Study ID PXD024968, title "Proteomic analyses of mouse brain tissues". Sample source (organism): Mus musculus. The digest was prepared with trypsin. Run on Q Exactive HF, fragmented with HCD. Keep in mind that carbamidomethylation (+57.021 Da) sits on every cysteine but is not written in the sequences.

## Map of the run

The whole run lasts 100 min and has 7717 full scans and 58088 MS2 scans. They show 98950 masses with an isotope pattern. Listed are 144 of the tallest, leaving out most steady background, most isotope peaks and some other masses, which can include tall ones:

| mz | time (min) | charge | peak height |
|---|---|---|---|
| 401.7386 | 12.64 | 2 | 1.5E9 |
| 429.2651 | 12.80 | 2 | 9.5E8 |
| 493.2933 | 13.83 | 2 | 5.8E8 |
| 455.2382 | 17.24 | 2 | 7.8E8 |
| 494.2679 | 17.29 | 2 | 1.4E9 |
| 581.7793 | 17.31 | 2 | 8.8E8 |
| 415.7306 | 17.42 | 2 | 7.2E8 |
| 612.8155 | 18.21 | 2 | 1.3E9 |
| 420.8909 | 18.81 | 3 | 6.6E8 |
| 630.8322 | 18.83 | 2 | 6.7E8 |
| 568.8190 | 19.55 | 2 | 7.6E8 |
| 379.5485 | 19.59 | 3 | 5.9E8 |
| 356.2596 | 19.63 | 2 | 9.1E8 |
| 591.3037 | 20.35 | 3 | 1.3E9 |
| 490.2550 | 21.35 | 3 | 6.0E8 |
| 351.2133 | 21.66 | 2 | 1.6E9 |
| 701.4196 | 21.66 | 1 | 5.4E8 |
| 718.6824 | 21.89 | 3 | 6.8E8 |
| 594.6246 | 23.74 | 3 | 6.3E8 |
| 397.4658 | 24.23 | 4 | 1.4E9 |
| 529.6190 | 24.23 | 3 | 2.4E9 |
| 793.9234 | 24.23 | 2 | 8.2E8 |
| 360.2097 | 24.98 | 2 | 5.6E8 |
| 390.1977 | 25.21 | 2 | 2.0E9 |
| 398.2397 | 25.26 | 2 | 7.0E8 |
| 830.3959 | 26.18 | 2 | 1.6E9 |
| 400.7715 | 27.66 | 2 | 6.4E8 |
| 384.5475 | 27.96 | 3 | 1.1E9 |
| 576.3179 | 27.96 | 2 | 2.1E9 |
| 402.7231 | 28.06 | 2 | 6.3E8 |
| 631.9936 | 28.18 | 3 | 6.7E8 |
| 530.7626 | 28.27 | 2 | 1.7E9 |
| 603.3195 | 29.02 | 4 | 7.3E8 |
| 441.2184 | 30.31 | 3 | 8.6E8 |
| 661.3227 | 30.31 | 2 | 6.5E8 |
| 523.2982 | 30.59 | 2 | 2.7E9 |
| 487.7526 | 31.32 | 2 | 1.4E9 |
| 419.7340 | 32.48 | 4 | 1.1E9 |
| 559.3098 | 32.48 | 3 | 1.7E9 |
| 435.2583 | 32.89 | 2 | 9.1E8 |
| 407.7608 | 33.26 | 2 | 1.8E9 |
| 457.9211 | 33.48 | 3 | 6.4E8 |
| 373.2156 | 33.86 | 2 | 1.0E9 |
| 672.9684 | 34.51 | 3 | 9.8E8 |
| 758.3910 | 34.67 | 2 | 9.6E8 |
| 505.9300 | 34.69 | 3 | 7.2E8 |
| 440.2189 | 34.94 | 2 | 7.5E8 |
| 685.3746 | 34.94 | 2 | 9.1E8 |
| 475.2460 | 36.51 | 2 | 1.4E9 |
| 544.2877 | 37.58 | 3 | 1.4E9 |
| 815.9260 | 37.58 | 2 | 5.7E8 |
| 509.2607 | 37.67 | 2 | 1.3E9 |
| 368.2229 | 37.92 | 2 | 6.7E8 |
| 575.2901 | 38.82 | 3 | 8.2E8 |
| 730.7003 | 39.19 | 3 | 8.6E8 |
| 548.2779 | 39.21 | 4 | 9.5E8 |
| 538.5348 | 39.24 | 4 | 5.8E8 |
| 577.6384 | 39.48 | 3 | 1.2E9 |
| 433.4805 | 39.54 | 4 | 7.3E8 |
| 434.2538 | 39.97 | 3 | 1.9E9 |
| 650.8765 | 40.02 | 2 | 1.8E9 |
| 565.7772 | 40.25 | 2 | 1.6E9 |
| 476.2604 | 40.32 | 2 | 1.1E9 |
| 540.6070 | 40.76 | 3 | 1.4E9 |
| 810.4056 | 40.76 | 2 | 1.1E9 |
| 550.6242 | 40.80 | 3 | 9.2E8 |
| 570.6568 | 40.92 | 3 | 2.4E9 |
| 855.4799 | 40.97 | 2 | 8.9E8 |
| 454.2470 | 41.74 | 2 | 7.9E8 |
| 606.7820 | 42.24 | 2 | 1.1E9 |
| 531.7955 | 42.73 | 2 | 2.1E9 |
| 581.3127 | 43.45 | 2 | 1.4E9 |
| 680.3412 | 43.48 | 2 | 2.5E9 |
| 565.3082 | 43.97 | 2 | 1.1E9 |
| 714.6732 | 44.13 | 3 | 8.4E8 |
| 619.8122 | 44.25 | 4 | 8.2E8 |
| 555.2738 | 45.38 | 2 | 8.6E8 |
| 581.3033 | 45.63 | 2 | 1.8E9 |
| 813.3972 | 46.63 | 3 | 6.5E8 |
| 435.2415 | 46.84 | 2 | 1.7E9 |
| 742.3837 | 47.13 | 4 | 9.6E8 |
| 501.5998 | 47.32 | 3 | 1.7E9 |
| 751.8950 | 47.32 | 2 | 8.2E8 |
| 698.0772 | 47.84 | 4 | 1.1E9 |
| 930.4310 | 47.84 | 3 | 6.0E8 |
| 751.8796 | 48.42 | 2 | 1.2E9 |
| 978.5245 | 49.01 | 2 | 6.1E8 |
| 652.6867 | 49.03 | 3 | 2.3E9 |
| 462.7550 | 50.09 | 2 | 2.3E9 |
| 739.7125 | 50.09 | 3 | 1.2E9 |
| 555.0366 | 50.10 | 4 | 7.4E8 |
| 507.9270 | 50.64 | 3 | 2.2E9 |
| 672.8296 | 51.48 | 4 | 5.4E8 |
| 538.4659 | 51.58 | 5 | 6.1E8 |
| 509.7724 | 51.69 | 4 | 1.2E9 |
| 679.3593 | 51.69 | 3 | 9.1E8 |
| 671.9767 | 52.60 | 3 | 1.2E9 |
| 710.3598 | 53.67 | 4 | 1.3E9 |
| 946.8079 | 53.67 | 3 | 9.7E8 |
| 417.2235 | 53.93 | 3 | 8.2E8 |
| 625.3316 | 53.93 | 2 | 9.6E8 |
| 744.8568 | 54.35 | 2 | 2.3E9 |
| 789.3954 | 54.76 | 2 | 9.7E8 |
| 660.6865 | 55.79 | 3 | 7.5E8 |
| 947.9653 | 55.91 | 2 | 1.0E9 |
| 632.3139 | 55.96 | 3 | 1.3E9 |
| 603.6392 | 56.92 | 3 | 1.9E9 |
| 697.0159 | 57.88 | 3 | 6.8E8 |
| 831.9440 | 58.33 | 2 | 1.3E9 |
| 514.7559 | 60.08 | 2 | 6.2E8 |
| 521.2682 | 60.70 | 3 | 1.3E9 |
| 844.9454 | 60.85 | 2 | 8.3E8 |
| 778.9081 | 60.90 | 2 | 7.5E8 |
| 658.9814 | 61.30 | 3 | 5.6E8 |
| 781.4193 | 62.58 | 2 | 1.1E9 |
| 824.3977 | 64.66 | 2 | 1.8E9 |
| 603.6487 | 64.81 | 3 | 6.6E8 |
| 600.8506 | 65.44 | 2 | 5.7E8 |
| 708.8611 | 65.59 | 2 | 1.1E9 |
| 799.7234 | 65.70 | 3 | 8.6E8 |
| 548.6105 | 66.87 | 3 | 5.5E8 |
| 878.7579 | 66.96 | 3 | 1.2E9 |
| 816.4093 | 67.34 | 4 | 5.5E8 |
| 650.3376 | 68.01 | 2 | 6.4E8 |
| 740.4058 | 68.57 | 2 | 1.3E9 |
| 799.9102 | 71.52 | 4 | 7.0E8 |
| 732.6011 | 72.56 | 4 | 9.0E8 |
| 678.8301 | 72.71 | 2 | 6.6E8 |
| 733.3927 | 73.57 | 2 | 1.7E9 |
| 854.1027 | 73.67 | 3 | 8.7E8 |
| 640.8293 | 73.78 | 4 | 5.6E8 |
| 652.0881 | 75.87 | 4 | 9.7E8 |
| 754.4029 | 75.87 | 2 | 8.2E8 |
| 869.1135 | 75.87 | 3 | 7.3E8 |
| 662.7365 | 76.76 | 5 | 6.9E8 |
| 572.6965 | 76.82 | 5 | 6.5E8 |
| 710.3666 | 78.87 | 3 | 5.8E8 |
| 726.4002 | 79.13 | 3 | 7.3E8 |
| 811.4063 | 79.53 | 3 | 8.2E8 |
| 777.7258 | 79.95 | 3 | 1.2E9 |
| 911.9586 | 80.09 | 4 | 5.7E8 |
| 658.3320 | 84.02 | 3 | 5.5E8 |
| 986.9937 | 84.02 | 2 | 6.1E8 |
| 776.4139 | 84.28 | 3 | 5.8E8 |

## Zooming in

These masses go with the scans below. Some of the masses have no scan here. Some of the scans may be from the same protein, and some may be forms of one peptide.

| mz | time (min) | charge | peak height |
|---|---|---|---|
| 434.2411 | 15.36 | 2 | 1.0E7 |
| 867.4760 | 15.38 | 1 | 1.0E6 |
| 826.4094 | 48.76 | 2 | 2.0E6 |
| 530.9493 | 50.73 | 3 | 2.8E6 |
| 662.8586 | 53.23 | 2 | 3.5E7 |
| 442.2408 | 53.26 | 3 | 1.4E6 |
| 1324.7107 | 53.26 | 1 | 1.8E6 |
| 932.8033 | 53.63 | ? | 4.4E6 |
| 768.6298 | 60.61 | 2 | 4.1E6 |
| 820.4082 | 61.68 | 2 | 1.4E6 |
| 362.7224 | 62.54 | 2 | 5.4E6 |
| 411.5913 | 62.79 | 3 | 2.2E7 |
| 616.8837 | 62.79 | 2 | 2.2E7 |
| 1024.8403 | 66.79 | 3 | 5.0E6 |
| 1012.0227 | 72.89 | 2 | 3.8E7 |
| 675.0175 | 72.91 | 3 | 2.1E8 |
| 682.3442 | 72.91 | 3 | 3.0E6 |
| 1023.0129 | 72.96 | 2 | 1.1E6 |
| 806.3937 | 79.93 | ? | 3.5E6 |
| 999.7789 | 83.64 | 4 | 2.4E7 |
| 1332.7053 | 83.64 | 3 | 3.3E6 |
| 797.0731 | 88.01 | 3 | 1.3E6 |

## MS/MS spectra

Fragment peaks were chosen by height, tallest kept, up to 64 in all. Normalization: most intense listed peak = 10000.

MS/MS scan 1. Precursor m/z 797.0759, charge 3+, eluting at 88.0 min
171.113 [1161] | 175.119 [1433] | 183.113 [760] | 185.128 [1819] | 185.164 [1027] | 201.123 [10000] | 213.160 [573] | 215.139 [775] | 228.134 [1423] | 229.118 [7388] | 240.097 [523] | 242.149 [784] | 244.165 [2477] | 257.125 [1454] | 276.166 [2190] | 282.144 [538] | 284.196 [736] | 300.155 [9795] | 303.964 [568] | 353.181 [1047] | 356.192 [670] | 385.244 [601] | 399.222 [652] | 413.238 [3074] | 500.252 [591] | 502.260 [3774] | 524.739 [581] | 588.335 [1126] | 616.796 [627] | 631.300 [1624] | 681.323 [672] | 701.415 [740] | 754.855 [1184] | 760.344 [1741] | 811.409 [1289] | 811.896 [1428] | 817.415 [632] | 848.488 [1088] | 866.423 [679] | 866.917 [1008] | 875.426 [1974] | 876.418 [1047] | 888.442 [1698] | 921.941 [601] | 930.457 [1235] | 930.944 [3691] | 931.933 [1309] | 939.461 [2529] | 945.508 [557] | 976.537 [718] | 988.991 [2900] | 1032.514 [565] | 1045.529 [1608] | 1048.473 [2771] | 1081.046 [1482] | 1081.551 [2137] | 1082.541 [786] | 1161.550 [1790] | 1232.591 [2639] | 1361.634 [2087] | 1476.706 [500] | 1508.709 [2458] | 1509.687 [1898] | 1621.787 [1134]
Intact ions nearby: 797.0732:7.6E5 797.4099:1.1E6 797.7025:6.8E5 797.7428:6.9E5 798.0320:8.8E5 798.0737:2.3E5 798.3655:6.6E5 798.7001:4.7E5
Marked peaks: y1 175.119, y2 276.166, y4 502.260, y5 631.300, y6 760.344, y7 888.442, y8 1048.473, y8++ 524.739, y9 1161.550, y10 1232.591, y10++ 616.796, y11 1361.634, y11++ 681.323, y12 1508.709, y12++ 754.855, y13 1621.787, y14++ 875.426, y15++ 939.461, y16++ 988.991, y17++ 1045.529, y18++ 1081.046, b2 229.118, b3 300.155, b4 413.238, y14-H2O++ 866.423, y14-NH3++ 866.917, y15-H2O++ 930.457, y15-NH3++ 930.944, b3-H2O 282.144, a2 201.123, a4 385.244, IA internal 185.128, LV-CO internal 185.164, LV internal 213.160, VQ internal 228.134, QL internal 242.149, QQ internal 257.125, ALV internal 284.196, VQQ internal 356.192, y18++ 13C 1081.551
Top candidate: DIALVQQLFEALCKEEPETR
Confidence: 0.99
Could also be: none in contention
From: Proteasome adapter and scaffold protein ECM29 (Ecpas, Q6PDI5)

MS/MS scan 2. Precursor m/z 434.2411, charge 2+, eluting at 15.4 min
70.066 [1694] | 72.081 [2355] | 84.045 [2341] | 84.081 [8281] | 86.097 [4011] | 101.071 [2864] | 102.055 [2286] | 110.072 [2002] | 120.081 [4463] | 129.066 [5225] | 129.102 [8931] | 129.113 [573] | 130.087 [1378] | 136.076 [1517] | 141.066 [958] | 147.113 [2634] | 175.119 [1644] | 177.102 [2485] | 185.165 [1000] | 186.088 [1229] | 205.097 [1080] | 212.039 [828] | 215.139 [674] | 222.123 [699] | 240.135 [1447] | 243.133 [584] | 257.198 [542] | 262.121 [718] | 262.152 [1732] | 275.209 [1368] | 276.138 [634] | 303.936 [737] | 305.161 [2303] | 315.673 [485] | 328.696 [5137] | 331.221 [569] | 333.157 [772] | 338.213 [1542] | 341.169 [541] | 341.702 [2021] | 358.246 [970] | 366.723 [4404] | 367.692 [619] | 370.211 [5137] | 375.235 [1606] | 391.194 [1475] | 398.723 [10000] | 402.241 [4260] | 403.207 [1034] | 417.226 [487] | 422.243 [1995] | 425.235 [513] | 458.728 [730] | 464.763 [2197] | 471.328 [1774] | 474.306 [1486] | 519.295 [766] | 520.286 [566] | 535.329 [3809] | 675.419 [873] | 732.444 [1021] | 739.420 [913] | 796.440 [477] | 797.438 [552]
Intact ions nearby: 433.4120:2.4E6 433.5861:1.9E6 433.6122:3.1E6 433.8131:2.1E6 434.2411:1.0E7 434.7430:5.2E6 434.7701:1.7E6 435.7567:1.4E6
Marked peaks: y1 147.113, y2 275.209, y3 422.243, y4 535.329, y5++ 341.702, y6 739.420, y6++ 370.211, y7 796.440, y7++ 398.723, b2 129.066, b3 186.088, b4 333.157, y1-H2O 129.102, y1-NH3 130.087, y2-H2O 257.198, y3-CH4SO 358.246, y4-CH4SO 471.328, y6-CH4SO 675.419, y6-CH4SO++ 338.213, y7-CH4SO 732.444, y7-CH4SO++ 366.723, a2 101.071, a4 305.161, prec-CH4SO++ 402.241, prec-H2O++ 425.235, GGF internal 262.121, K-NH3 immonium 84.081, L/I immonium 86.097, F immonium 120.081
Top candidate: AGGFLM(ox)KK
Confidence: 0.99
Could also be: none in contention
From: Phosphoglycerate kinase 1 (Pgk1, P09411)

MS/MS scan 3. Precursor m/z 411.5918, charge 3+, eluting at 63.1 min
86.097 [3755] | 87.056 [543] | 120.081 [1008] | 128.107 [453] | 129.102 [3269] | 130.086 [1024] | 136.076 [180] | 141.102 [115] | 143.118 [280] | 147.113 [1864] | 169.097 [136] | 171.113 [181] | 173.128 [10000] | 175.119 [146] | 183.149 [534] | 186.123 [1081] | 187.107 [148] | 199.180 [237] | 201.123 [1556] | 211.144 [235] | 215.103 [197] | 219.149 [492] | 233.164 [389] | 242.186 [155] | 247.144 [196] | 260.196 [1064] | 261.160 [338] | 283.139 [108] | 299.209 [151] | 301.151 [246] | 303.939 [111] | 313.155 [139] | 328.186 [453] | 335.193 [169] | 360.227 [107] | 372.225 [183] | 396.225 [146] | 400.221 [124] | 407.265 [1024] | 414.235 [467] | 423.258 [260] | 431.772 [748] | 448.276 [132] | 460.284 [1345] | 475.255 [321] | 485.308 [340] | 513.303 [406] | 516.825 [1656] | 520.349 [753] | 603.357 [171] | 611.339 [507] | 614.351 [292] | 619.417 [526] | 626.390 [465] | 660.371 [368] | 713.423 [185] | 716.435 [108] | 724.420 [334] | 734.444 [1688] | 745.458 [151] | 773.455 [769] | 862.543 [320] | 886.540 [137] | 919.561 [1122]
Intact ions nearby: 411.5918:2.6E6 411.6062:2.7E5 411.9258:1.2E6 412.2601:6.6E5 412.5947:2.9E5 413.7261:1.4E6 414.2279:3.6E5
Marked peaks: y1 147.113, y2 260.196, y3 407.265, y4 520.349, y5 619.417, y6 734.444, y7 862.543, y7++ 431.772, y8 919.561, y8++ 460.284, y9++ 516.825, b2 201.123, b6 614.351, b7 713.423, y1-H2O 129.102, y1-NH3 130.086, y2-H2O 242.186, y6-H2O 716.435, y7-NH3++ 423.258, a2 173.128, LG-CO internal 143.118, LG internal 171.113, GK internal 186.123, DV-CO internal 187.107, DV internal 215.103, LF-CO internal 233.164, LF internal 261.160, LGK internal 299.209, GKD internal 301.151, DVL internal 328.186, VLF internal 360.227, GKDV internal 400.221, LGKD internal 414.235, DVLF internal 475.255, L/I immonium 86.097, F immonium 120.081
Top candidate: SLLGKDVLFLK
Confidence: 0.99
Could also be: none in contention
From: Phosphoglycerate kinase 1 (Pgk1, P09411)

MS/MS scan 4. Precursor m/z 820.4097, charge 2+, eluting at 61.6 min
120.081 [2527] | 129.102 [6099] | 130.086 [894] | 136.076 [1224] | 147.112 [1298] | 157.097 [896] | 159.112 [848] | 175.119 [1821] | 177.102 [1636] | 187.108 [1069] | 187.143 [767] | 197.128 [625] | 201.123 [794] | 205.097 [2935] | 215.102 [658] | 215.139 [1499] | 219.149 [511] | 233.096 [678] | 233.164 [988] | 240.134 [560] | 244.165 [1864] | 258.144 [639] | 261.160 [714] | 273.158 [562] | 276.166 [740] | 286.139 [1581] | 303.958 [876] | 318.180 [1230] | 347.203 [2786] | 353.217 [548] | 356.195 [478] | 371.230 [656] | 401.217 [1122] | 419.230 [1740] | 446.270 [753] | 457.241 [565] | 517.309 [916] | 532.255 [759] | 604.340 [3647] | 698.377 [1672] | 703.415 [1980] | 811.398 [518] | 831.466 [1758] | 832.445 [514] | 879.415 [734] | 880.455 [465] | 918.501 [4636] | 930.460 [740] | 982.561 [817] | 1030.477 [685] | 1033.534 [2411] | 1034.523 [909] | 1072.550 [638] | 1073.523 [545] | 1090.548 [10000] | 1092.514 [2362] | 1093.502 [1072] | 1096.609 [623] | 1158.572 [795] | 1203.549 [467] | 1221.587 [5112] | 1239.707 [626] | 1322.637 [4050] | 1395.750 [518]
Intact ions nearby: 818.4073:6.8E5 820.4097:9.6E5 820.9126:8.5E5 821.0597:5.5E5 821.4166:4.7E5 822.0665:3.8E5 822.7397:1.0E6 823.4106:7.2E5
Marked peaks: y1 175.119, y2 276.166, y3 347.203, y4 446.270, y5 517.309, y6 604.340, y7 703.415, y8 831.466, y9 918.501, y10 1033.534, y11 1090.548, y12 1221.587, y13 1322.637, b2 205.097, b3 318.180, b4 419.230, y11-NH3 1073.523, b4-H2O 401.217, b5-H2O 532.255, a2 177.102, prec-H2O++ 811.398, VS-CO internal 159.112, VS internal 187.108, LT-CO internal 187.143, LT-H2O internal 197.128, LT internal 215.139, TM internal 233.096, FL-CO internal 233.164, VSA-H2O internal 240.134, VSA internal 258.144, FL internal 261.160, F immonium 120.081
Top candidate: GFLTMGDSQVSAVATR
Confidence: 0.99
Could also be: none in contention
From: Isoform 3 of Titin (Ttn, A2ASS6-3) (or a close relative)

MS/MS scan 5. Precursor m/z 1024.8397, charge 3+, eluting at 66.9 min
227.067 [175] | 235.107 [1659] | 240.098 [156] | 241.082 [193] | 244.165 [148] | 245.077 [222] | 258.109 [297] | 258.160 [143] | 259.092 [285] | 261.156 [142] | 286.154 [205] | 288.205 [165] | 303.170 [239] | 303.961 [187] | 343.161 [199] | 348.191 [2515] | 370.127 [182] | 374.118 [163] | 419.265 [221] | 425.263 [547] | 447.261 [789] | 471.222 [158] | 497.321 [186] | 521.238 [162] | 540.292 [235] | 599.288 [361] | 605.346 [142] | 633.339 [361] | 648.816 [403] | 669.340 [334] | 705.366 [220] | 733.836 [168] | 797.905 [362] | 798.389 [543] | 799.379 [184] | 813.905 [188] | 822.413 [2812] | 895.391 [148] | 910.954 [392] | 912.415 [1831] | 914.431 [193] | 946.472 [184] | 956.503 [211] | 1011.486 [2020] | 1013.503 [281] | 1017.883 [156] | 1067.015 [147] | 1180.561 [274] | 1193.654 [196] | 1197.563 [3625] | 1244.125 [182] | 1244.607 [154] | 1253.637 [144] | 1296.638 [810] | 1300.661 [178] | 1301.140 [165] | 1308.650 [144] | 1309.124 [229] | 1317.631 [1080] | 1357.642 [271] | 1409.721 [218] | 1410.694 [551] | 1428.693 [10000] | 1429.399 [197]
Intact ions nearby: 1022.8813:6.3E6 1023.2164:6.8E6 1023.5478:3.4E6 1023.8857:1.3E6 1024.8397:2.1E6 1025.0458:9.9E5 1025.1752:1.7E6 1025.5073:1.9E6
Marked peaks: y18++ 1067.015, y20++ 1180.561, y21++ 1244.607, y22++ 1301.140, b3 343.161, b4 471.222, y15-H2O++ 914.431
Top candidate: NDLQLQVQAESENLLDAEERCDQLIK with an M+1 precursor
Confidence: 0.60
Could also be: none in contention
From: Myosin-3 (Myh3, P13541), if the peptide is right

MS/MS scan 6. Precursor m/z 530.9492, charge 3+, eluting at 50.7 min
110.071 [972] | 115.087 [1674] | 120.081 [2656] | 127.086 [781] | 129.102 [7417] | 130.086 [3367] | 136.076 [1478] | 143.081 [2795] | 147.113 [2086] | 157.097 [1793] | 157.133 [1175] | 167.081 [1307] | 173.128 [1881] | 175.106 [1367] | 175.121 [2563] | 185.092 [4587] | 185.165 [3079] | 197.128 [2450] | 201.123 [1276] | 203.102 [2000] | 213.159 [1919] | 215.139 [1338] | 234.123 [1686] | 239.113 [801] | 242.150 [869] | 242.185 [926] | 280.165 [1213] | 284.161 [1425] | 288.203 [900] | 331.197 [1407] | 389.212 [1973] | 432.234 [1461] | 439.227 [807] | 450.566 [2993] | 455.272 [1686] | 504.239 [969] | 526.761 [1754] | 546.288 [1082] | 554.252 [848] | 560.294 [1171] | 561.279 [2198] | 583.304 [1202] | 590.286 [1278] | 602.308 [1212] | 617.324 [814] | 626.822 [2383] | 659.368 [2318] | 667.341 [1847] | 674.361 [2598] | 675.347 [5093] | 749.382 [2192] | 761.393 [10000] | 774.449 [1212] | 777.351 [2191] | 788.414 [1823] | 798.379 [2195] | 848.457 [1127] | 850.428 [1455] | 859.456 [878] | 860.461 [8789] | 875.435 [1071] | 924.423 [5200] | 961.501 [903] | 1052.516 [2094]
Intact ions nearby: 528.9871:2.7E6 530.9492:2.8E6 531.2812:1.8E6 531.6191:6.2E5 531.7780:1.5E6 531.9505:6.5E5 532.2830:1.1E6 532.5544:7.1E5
Marked peaks: y1 147.113, y4 389.212, y5 504.239, y6 617.324, y7 777.351, y8 924.423, y9 1052.516, y9++ 526.761, y10++ 583.304, y11++ 626.822, y12++ 675.347, y12+++ 450.566, b2 143.081, b3 242.150, y1-H2O 129.102, y1-NH3 130.086, y2-NH3 201.123, a2 115.087, VPS internal 284.161, F immonium 120.081
Top candidate: AAVPSIKFCLDNGAK
Confidence: 0.99
Could also be: none in contention
From: Phosphoglycerate kinase 1 (Pgk1, P09411)

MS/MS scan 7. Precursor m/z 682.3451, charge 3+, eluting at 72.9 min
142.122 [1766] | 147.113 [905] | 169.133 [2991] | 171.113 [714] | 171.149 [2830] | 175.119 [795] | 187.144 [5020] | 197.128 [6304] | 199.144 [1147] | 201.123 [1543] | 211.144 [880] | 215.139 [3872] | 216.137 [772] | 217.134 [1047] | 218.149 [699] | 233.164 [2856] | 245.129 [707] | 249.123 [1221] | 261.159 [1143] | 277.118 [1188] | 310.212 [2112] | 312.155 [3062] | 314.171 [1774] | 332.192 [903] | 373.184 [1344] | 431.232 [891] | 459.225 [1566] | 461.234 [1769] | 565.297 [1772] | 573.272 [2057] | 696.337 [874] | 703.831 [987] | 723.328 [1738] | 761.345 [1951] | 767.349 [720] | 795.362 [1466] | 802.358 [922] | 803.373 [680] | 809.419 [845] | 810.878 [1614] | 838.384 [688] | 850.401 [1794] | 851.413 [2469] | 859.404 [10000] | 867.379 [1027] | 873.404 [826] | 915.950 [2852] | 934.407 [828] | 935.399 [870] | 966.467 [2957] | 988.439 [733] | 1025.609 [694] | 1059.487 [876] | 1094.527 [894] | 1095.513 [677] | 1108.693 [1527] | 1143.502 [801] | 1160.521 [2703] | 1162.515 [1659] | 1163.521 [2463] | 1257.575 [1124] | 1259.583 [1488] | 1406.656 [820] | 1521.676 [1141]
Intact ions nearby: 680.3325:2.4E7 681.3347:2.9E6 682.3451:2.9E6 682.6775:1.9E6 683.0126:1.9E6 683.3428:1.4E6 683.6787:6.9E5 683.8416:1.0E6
Marked peaks: y1 147.113, y2 218.149, y3 332.192, y4 461.234, y6 723.328, y7 851.413, y8 988.439, y10 1160.521, y11 1259.583, y12 1406.656, y12++ 703.831, y13 1521.676, y13++ 761.345, y14++ 810.878, y15++ 859.404, y15+++ 573.272, y16++ 915.950, y17++ 966.467, b2 215.139, y2-NH3 201.123, y10-NH3 1143.502, y14-NH3++ 802.358, y15-H2O++ 850.401, b2-H2O 197.128, b3-H2O 310.212, a2 187.144, LP internal 211.144, PVD internal 312.155, PVDF internal 459.225
Top candidate: ITLPVDFVTADKFDENAK with a sodium ion in place of a proton (+21.982 Da); the site is not settled
Confidence: 0.90
Could also be: none in contention
From: Phosphoglycerate kinase 1 (Pgk1, P09411)

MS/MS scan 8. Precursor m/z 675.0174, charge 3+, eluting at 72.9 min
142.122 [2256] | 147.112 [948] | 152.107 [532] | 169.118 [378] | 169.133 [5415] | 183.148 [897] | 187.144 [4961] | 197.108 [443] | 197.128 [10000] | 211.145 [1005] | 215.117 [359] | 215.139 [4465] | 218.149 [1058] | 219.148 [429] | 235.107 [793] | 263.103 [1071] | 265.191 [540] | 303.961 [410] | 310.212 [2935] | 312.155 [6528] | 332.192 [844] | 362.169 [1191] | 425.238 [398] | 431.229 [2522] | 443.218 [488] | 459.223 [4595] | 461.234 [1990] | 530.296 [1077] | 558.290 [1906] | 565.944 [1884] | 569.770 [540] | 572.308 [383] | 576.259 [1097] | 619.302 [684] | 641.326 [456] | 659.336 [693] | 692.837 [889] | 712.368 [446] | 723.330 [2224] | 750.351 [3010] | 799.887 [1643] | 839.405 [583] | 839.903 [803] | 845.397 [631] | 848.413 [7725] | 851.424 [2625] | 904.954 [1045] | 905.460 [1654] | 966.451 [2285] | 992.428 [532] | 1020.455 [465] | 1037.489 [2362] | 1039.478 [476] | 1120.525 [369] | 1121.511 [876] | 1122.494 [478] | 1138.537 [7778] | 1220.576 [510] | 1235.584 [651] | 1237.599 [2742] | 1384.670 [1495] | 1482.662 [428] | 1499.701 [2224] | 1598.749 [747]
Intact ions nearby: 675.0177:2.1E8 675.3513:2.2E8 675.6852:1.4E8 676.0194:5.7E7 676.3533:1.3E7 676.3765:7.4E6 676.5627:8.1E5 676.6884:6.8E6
Compared with scan 7, the neutral mass is about 21.98 Da lighter. Recurring here: scan 7's b2, y1, y2, y3, y4, y6 and y7. Shifted by that mass, divided by the ion's charge: that scan's y8 to 966.451, y10 to 1138.537, y11 to 1237.599, y12 to 1384.670, y12++ to 692.837.
Marked peaks: y1 147.112, y2 218.149, y3 332.192, y4 461.234, y5 576.259, y6 723.330, y6++ 362.169, y7 851.424, y8 966.451, y9 1037.489, y10 1138.537, y10++ 569.770, y11 1237.599, y11++ 619.302, y12 1384.670, y12++ 692.837, y13 1499.701, y13++ 750.351, y14 1598.749, y14++ 799.887, y15++ 848.413, y15+++ 565.944, y16++ 904.954, b2 215.139, y4-H2O 443.218, y9-NH3 1020.455, y10-H2O 1120.525, y10-NH3 1121.511, y11-NH3 1220.576, y13-NH3 1482.662, y15-H2O++ 839.405, y15-NH3++ 839.903, b2-H2O 197.128, b3-H2O 310.212, a2 187.144, LP-CO internal 183.148, LP internal 211.145, DF-CO internal 235.107, DF internal 263.103, PVD internal 312.155, LPVD internal 425.238, PVDF internal 459.223, PVDFV internal 558.290, PVDFVT internal 659.336, y16++ 13C 905.460
Top candidate: ITLPVDFVTADKFDENAK
Confidence: 0.99
Could also be: none in contention
From: Phosphoglycerate kinase 1 (Pgk1, P09411)

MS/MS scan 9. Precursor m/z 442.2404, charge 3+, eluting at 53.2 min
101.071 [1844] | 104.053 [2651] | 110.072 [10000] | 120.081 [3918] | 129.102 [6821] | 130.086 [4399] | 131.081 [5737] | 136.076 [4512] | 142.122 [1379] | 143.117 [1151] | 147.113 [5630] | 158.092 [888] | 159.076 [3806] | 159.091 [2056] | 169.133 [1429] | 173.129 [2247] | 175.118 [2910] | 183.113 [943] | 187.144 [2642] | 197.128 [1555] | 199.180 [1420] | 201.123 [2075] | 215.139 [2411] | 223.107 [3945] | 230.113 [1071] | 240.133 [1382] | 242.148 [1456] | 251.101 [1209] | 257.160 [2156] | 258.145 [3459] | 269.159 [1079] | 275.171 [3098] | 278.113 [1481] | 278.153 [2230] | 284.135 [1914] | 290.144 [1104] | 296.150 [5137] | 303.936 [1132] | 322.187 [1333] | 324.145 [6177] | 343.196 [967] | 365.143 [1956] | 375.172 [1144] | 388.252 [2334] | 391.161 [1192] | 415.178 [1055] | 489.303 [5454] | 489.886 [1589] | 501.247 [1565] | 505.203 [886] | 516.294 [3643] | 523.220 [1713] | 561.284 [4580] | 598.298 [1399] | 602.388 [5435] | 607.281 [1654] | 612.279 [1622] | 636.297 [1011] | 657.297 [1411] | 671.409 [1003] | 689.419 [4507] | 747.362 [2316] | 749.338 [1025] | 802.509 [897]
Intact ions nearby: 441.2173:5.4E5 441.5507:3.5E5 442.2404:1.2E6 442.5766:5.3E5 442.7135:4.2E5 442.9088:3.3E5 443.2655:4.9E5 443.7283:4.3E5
Marked peaks: y1 147.113, y2 275.171, y3 388.252, y4 489.303, y5 602.388, y6 689.419, y7 802.509, b2 159.076, b5 523.220, b6 636.297, y1-H2O 129.102, y1-NH3 130.086, y2-H2O 257.160, y2-NH3 258.145, y6-H2O 671.409, b4-H2O 391.161, b5-H2O 505.203, a2 131.081, TLQ internal 343.196, SYN internal 365.143, Q immonium 101.071, Y immonium 136.076
Top candidate: SASYNLSLTLQK
Confidence: 0.99
Could also be: none in contention
From: LIM domain-binding protein 3 (Ldb3, Q9JKS4)

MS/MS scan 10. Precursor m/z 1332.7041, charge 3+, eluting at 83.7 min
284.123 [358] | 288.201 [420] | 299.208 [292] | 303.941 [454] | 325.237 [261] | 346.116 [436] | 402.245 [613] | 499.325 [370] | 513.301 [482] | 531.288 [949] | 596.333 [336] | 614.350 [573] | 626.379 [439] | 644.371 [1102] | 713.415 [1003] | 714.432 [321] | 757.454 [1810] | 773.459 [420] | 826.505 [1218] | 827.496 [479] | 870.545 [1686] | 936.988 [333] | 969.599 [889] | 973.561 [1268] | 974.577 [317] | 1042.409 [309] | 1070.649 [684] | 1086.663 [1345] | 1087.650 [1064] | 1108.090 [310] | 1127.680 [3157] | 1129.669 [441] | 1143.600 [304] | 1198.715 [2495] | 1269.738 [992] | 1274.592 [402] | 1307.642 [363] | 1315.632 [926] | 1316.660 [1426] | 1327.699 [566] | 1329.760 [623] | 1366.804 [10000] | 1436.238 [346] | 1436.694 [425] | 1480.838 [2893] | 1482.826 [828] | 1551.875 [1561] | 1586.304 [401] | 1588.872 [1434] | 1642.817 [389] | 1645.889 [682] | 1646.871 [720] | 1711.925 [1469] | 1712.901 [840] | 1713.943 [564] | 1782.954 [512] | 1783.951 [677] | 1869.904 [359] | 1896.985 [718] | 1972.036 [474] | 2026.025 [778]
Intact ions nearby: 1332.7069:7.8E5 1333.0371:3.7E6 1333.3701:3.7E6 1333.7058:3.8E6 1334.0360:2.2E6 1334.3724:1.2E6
Marked peaks: y2 288.201, y3 402.245, y4 531.288, y5 644.371, y6 757.454, y7 870.545, y8 969.599, y9 1070.649, y10 1127.680, y11 1198.715, y12 1269.738, y13 1366.804, y14 1480.838, y15 1551.875, y16 1711.925, y17 1782.954, y18 1896.985, y19 2026.025, b5 499.325, b6 614.350, b7 713.415, b8 826.505, b9 973.561, b10 1086.663, b12 1329.760, b14 1588.872, b15 1645.889, b24++ 1315.632, y12-H2O++ 626.379, b6-H2O 596.333, GPE internal 284.123, LGK internal 299.208, NAC internal 346.116, y17 13C 1783.951
Top candidate: SLLGKDVLFLKDCVGPEVENACANPAAGTVILLENLR
Confidence: 0.99
Could also be: none in contention
From: Phosphoglycerate kinase 1 (Pgk1, P09411)

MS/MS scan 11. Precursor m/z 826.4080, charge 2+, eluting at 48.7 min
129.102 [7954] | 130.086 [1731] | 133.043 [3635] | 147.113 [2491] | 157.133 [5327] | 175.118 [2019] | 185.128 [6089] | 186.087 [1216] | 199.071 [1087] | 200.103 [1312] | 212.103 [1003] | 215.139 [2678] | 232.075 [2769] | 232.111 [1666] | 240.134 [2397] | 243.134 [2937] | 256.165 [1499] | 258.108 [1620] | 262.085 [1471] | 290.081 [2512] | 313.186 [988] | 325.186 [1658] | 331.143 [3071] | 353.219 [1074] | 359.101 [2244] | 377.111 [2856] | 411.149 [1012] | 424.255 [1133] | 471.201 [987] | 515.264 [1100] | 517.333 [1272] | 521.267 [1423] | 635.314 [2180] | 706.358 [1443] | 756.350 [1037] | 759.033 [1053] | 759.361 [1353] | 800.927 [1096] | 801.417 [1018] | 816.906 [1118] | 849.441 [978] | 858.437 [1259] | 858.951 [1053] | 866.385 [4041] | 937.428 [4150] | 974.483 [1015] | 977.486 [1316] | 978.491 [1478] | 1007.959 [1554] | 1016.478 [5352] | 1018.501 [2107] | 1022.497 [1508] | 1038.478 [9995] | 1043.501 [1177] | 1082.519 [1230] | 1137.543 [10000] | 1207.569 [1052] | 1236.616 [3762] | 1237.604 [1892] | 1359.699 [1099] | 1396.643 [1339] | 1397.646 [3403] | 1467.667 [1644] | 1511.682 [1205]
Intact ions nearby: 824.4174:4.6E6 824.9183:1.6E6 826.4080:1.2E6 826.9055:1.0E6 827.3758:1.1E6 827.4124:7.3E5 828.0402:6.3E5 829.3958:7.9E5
Marked peaks: y1 147.113, y6 706.358, y7 866.385, y8 937.428, y9 1038.478, y10 1137.543, y11 1236.616, y12 1396.643, y13 1467.667, b2 185.128, b3 256.165, b5 515.264, y1-H2O 129.102, y1-NH3 130.086, a2 157.133, ACV internal 331.143, C(cam) immonium 133.043
Top candidate: AIACVVTACSTELEK
Confidence: 0.99
Could also be: none in contention
From: Proteasome adapter and scaffold protein ECM29 (Ecpas, Q6PDI5)

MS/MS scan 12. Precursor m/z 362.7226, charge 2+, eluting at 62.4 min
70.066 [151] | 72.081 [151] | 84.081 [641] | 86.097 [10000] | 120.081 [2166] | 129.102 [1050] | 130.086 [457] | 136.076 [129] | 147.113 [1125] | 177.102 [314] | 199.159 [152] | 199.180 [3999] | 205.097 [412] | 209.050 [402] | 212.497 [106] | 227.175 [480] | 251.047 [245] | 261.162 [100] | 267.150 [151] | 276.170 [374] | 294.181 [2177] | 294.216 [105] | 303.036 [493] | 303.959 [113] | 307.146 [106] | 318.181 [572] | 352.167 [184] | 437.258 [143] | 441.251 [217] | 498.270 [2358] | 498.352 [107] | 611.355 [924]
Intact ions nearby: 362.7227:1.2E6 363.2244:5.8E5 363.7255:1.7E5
Marked peaks: no assignments
Top candidate: none found

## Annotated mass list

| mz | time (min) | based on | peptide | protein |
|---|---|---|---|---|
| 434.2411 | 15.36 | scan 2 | AGGFLM(ox)KK | Pgk1 |
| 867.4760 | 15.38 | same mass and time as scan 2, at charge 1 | AGGFLM(ox)KK | Pgk1 |
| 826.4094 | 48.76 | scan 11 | AIACVVTACSTELEK | Ecpas |
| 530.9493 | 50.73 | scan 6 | AAVPSIKFCLDNGAK | Pgk1 |
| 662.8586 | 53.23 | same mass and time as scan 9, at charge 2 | SASYNLSLTLQK | Ldb3 |
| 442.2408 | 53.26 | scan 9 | SASYNLSLTLQK | Ldb3 |
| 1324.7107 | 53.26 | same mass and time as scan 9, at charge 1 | SASYNLSLTLQK | Ldb3 |
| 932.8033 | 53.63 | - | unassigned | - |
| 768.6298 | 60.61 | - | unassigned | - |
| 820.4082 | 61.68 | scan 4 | GFLTMGDSQVSAVATR | Ttn (or a close relative) |
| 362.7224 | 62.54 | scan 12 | unassigned | - |
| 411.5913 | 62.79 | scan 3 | SLLGKDVLFLK | Pgk1 |
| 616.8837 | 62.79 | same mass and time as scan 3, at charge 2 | SLLGKDVLFLK | Pgk1 |
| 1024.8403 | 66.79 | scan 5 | NDLQLQVQAESENLLDAEERCDQLIK with an M+1 precursor (uncertain) | Myh3, if the peptide is right |
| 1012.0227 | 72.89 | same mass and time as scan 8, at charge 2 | ITLPVDFVTADKFDENAK | Pgk1 |
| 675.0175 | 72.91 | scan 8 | ITLPVDFVTADKFDENAK | Pgk1 |
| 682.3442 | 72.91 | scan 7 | ITLPVDFVTADKFDENAK with a sodium ion in place of a proton (+21.982 Da); the site is not settled | Pgk1 |
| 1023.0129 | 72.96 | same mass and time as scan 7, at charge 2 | ITLPVDFVTADKFDENAK, carrying a sodium ion in place of a proton (+21.982 Da) at an undetermined site | Pgk1 |
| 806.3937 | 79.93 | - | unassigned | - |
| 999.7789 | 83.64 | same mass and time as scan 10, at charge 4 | SLLGKDVLFLKDCVGPEVENACANPAAGTVILLENLR | Pgk1 |
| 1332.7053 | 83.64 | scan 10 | SLLGKDVLFLKDCVGPEVENACANPAAGTVILLENLR | Pgk1 |
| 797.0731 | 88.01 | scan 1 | DIALVQQLFEALCKEEPETR | Ecpas |

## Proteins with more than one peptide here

- Scans 1 and 11: 2 peptides of Proteasome adapter and scaffold protein ECM29 (Ecpas, Q6PDI5). These scans cover residues 432-451 and 1586-1600 of its 1840 residues.
- Scans 2, 3, 6, 7, 8 and 10: 5 peptides of Phosphoglycerate kinase 1 (Pgk1, P09411). These scans cover residues 42-56, 87-123, 185-192 and 280-297 of its 417 residues.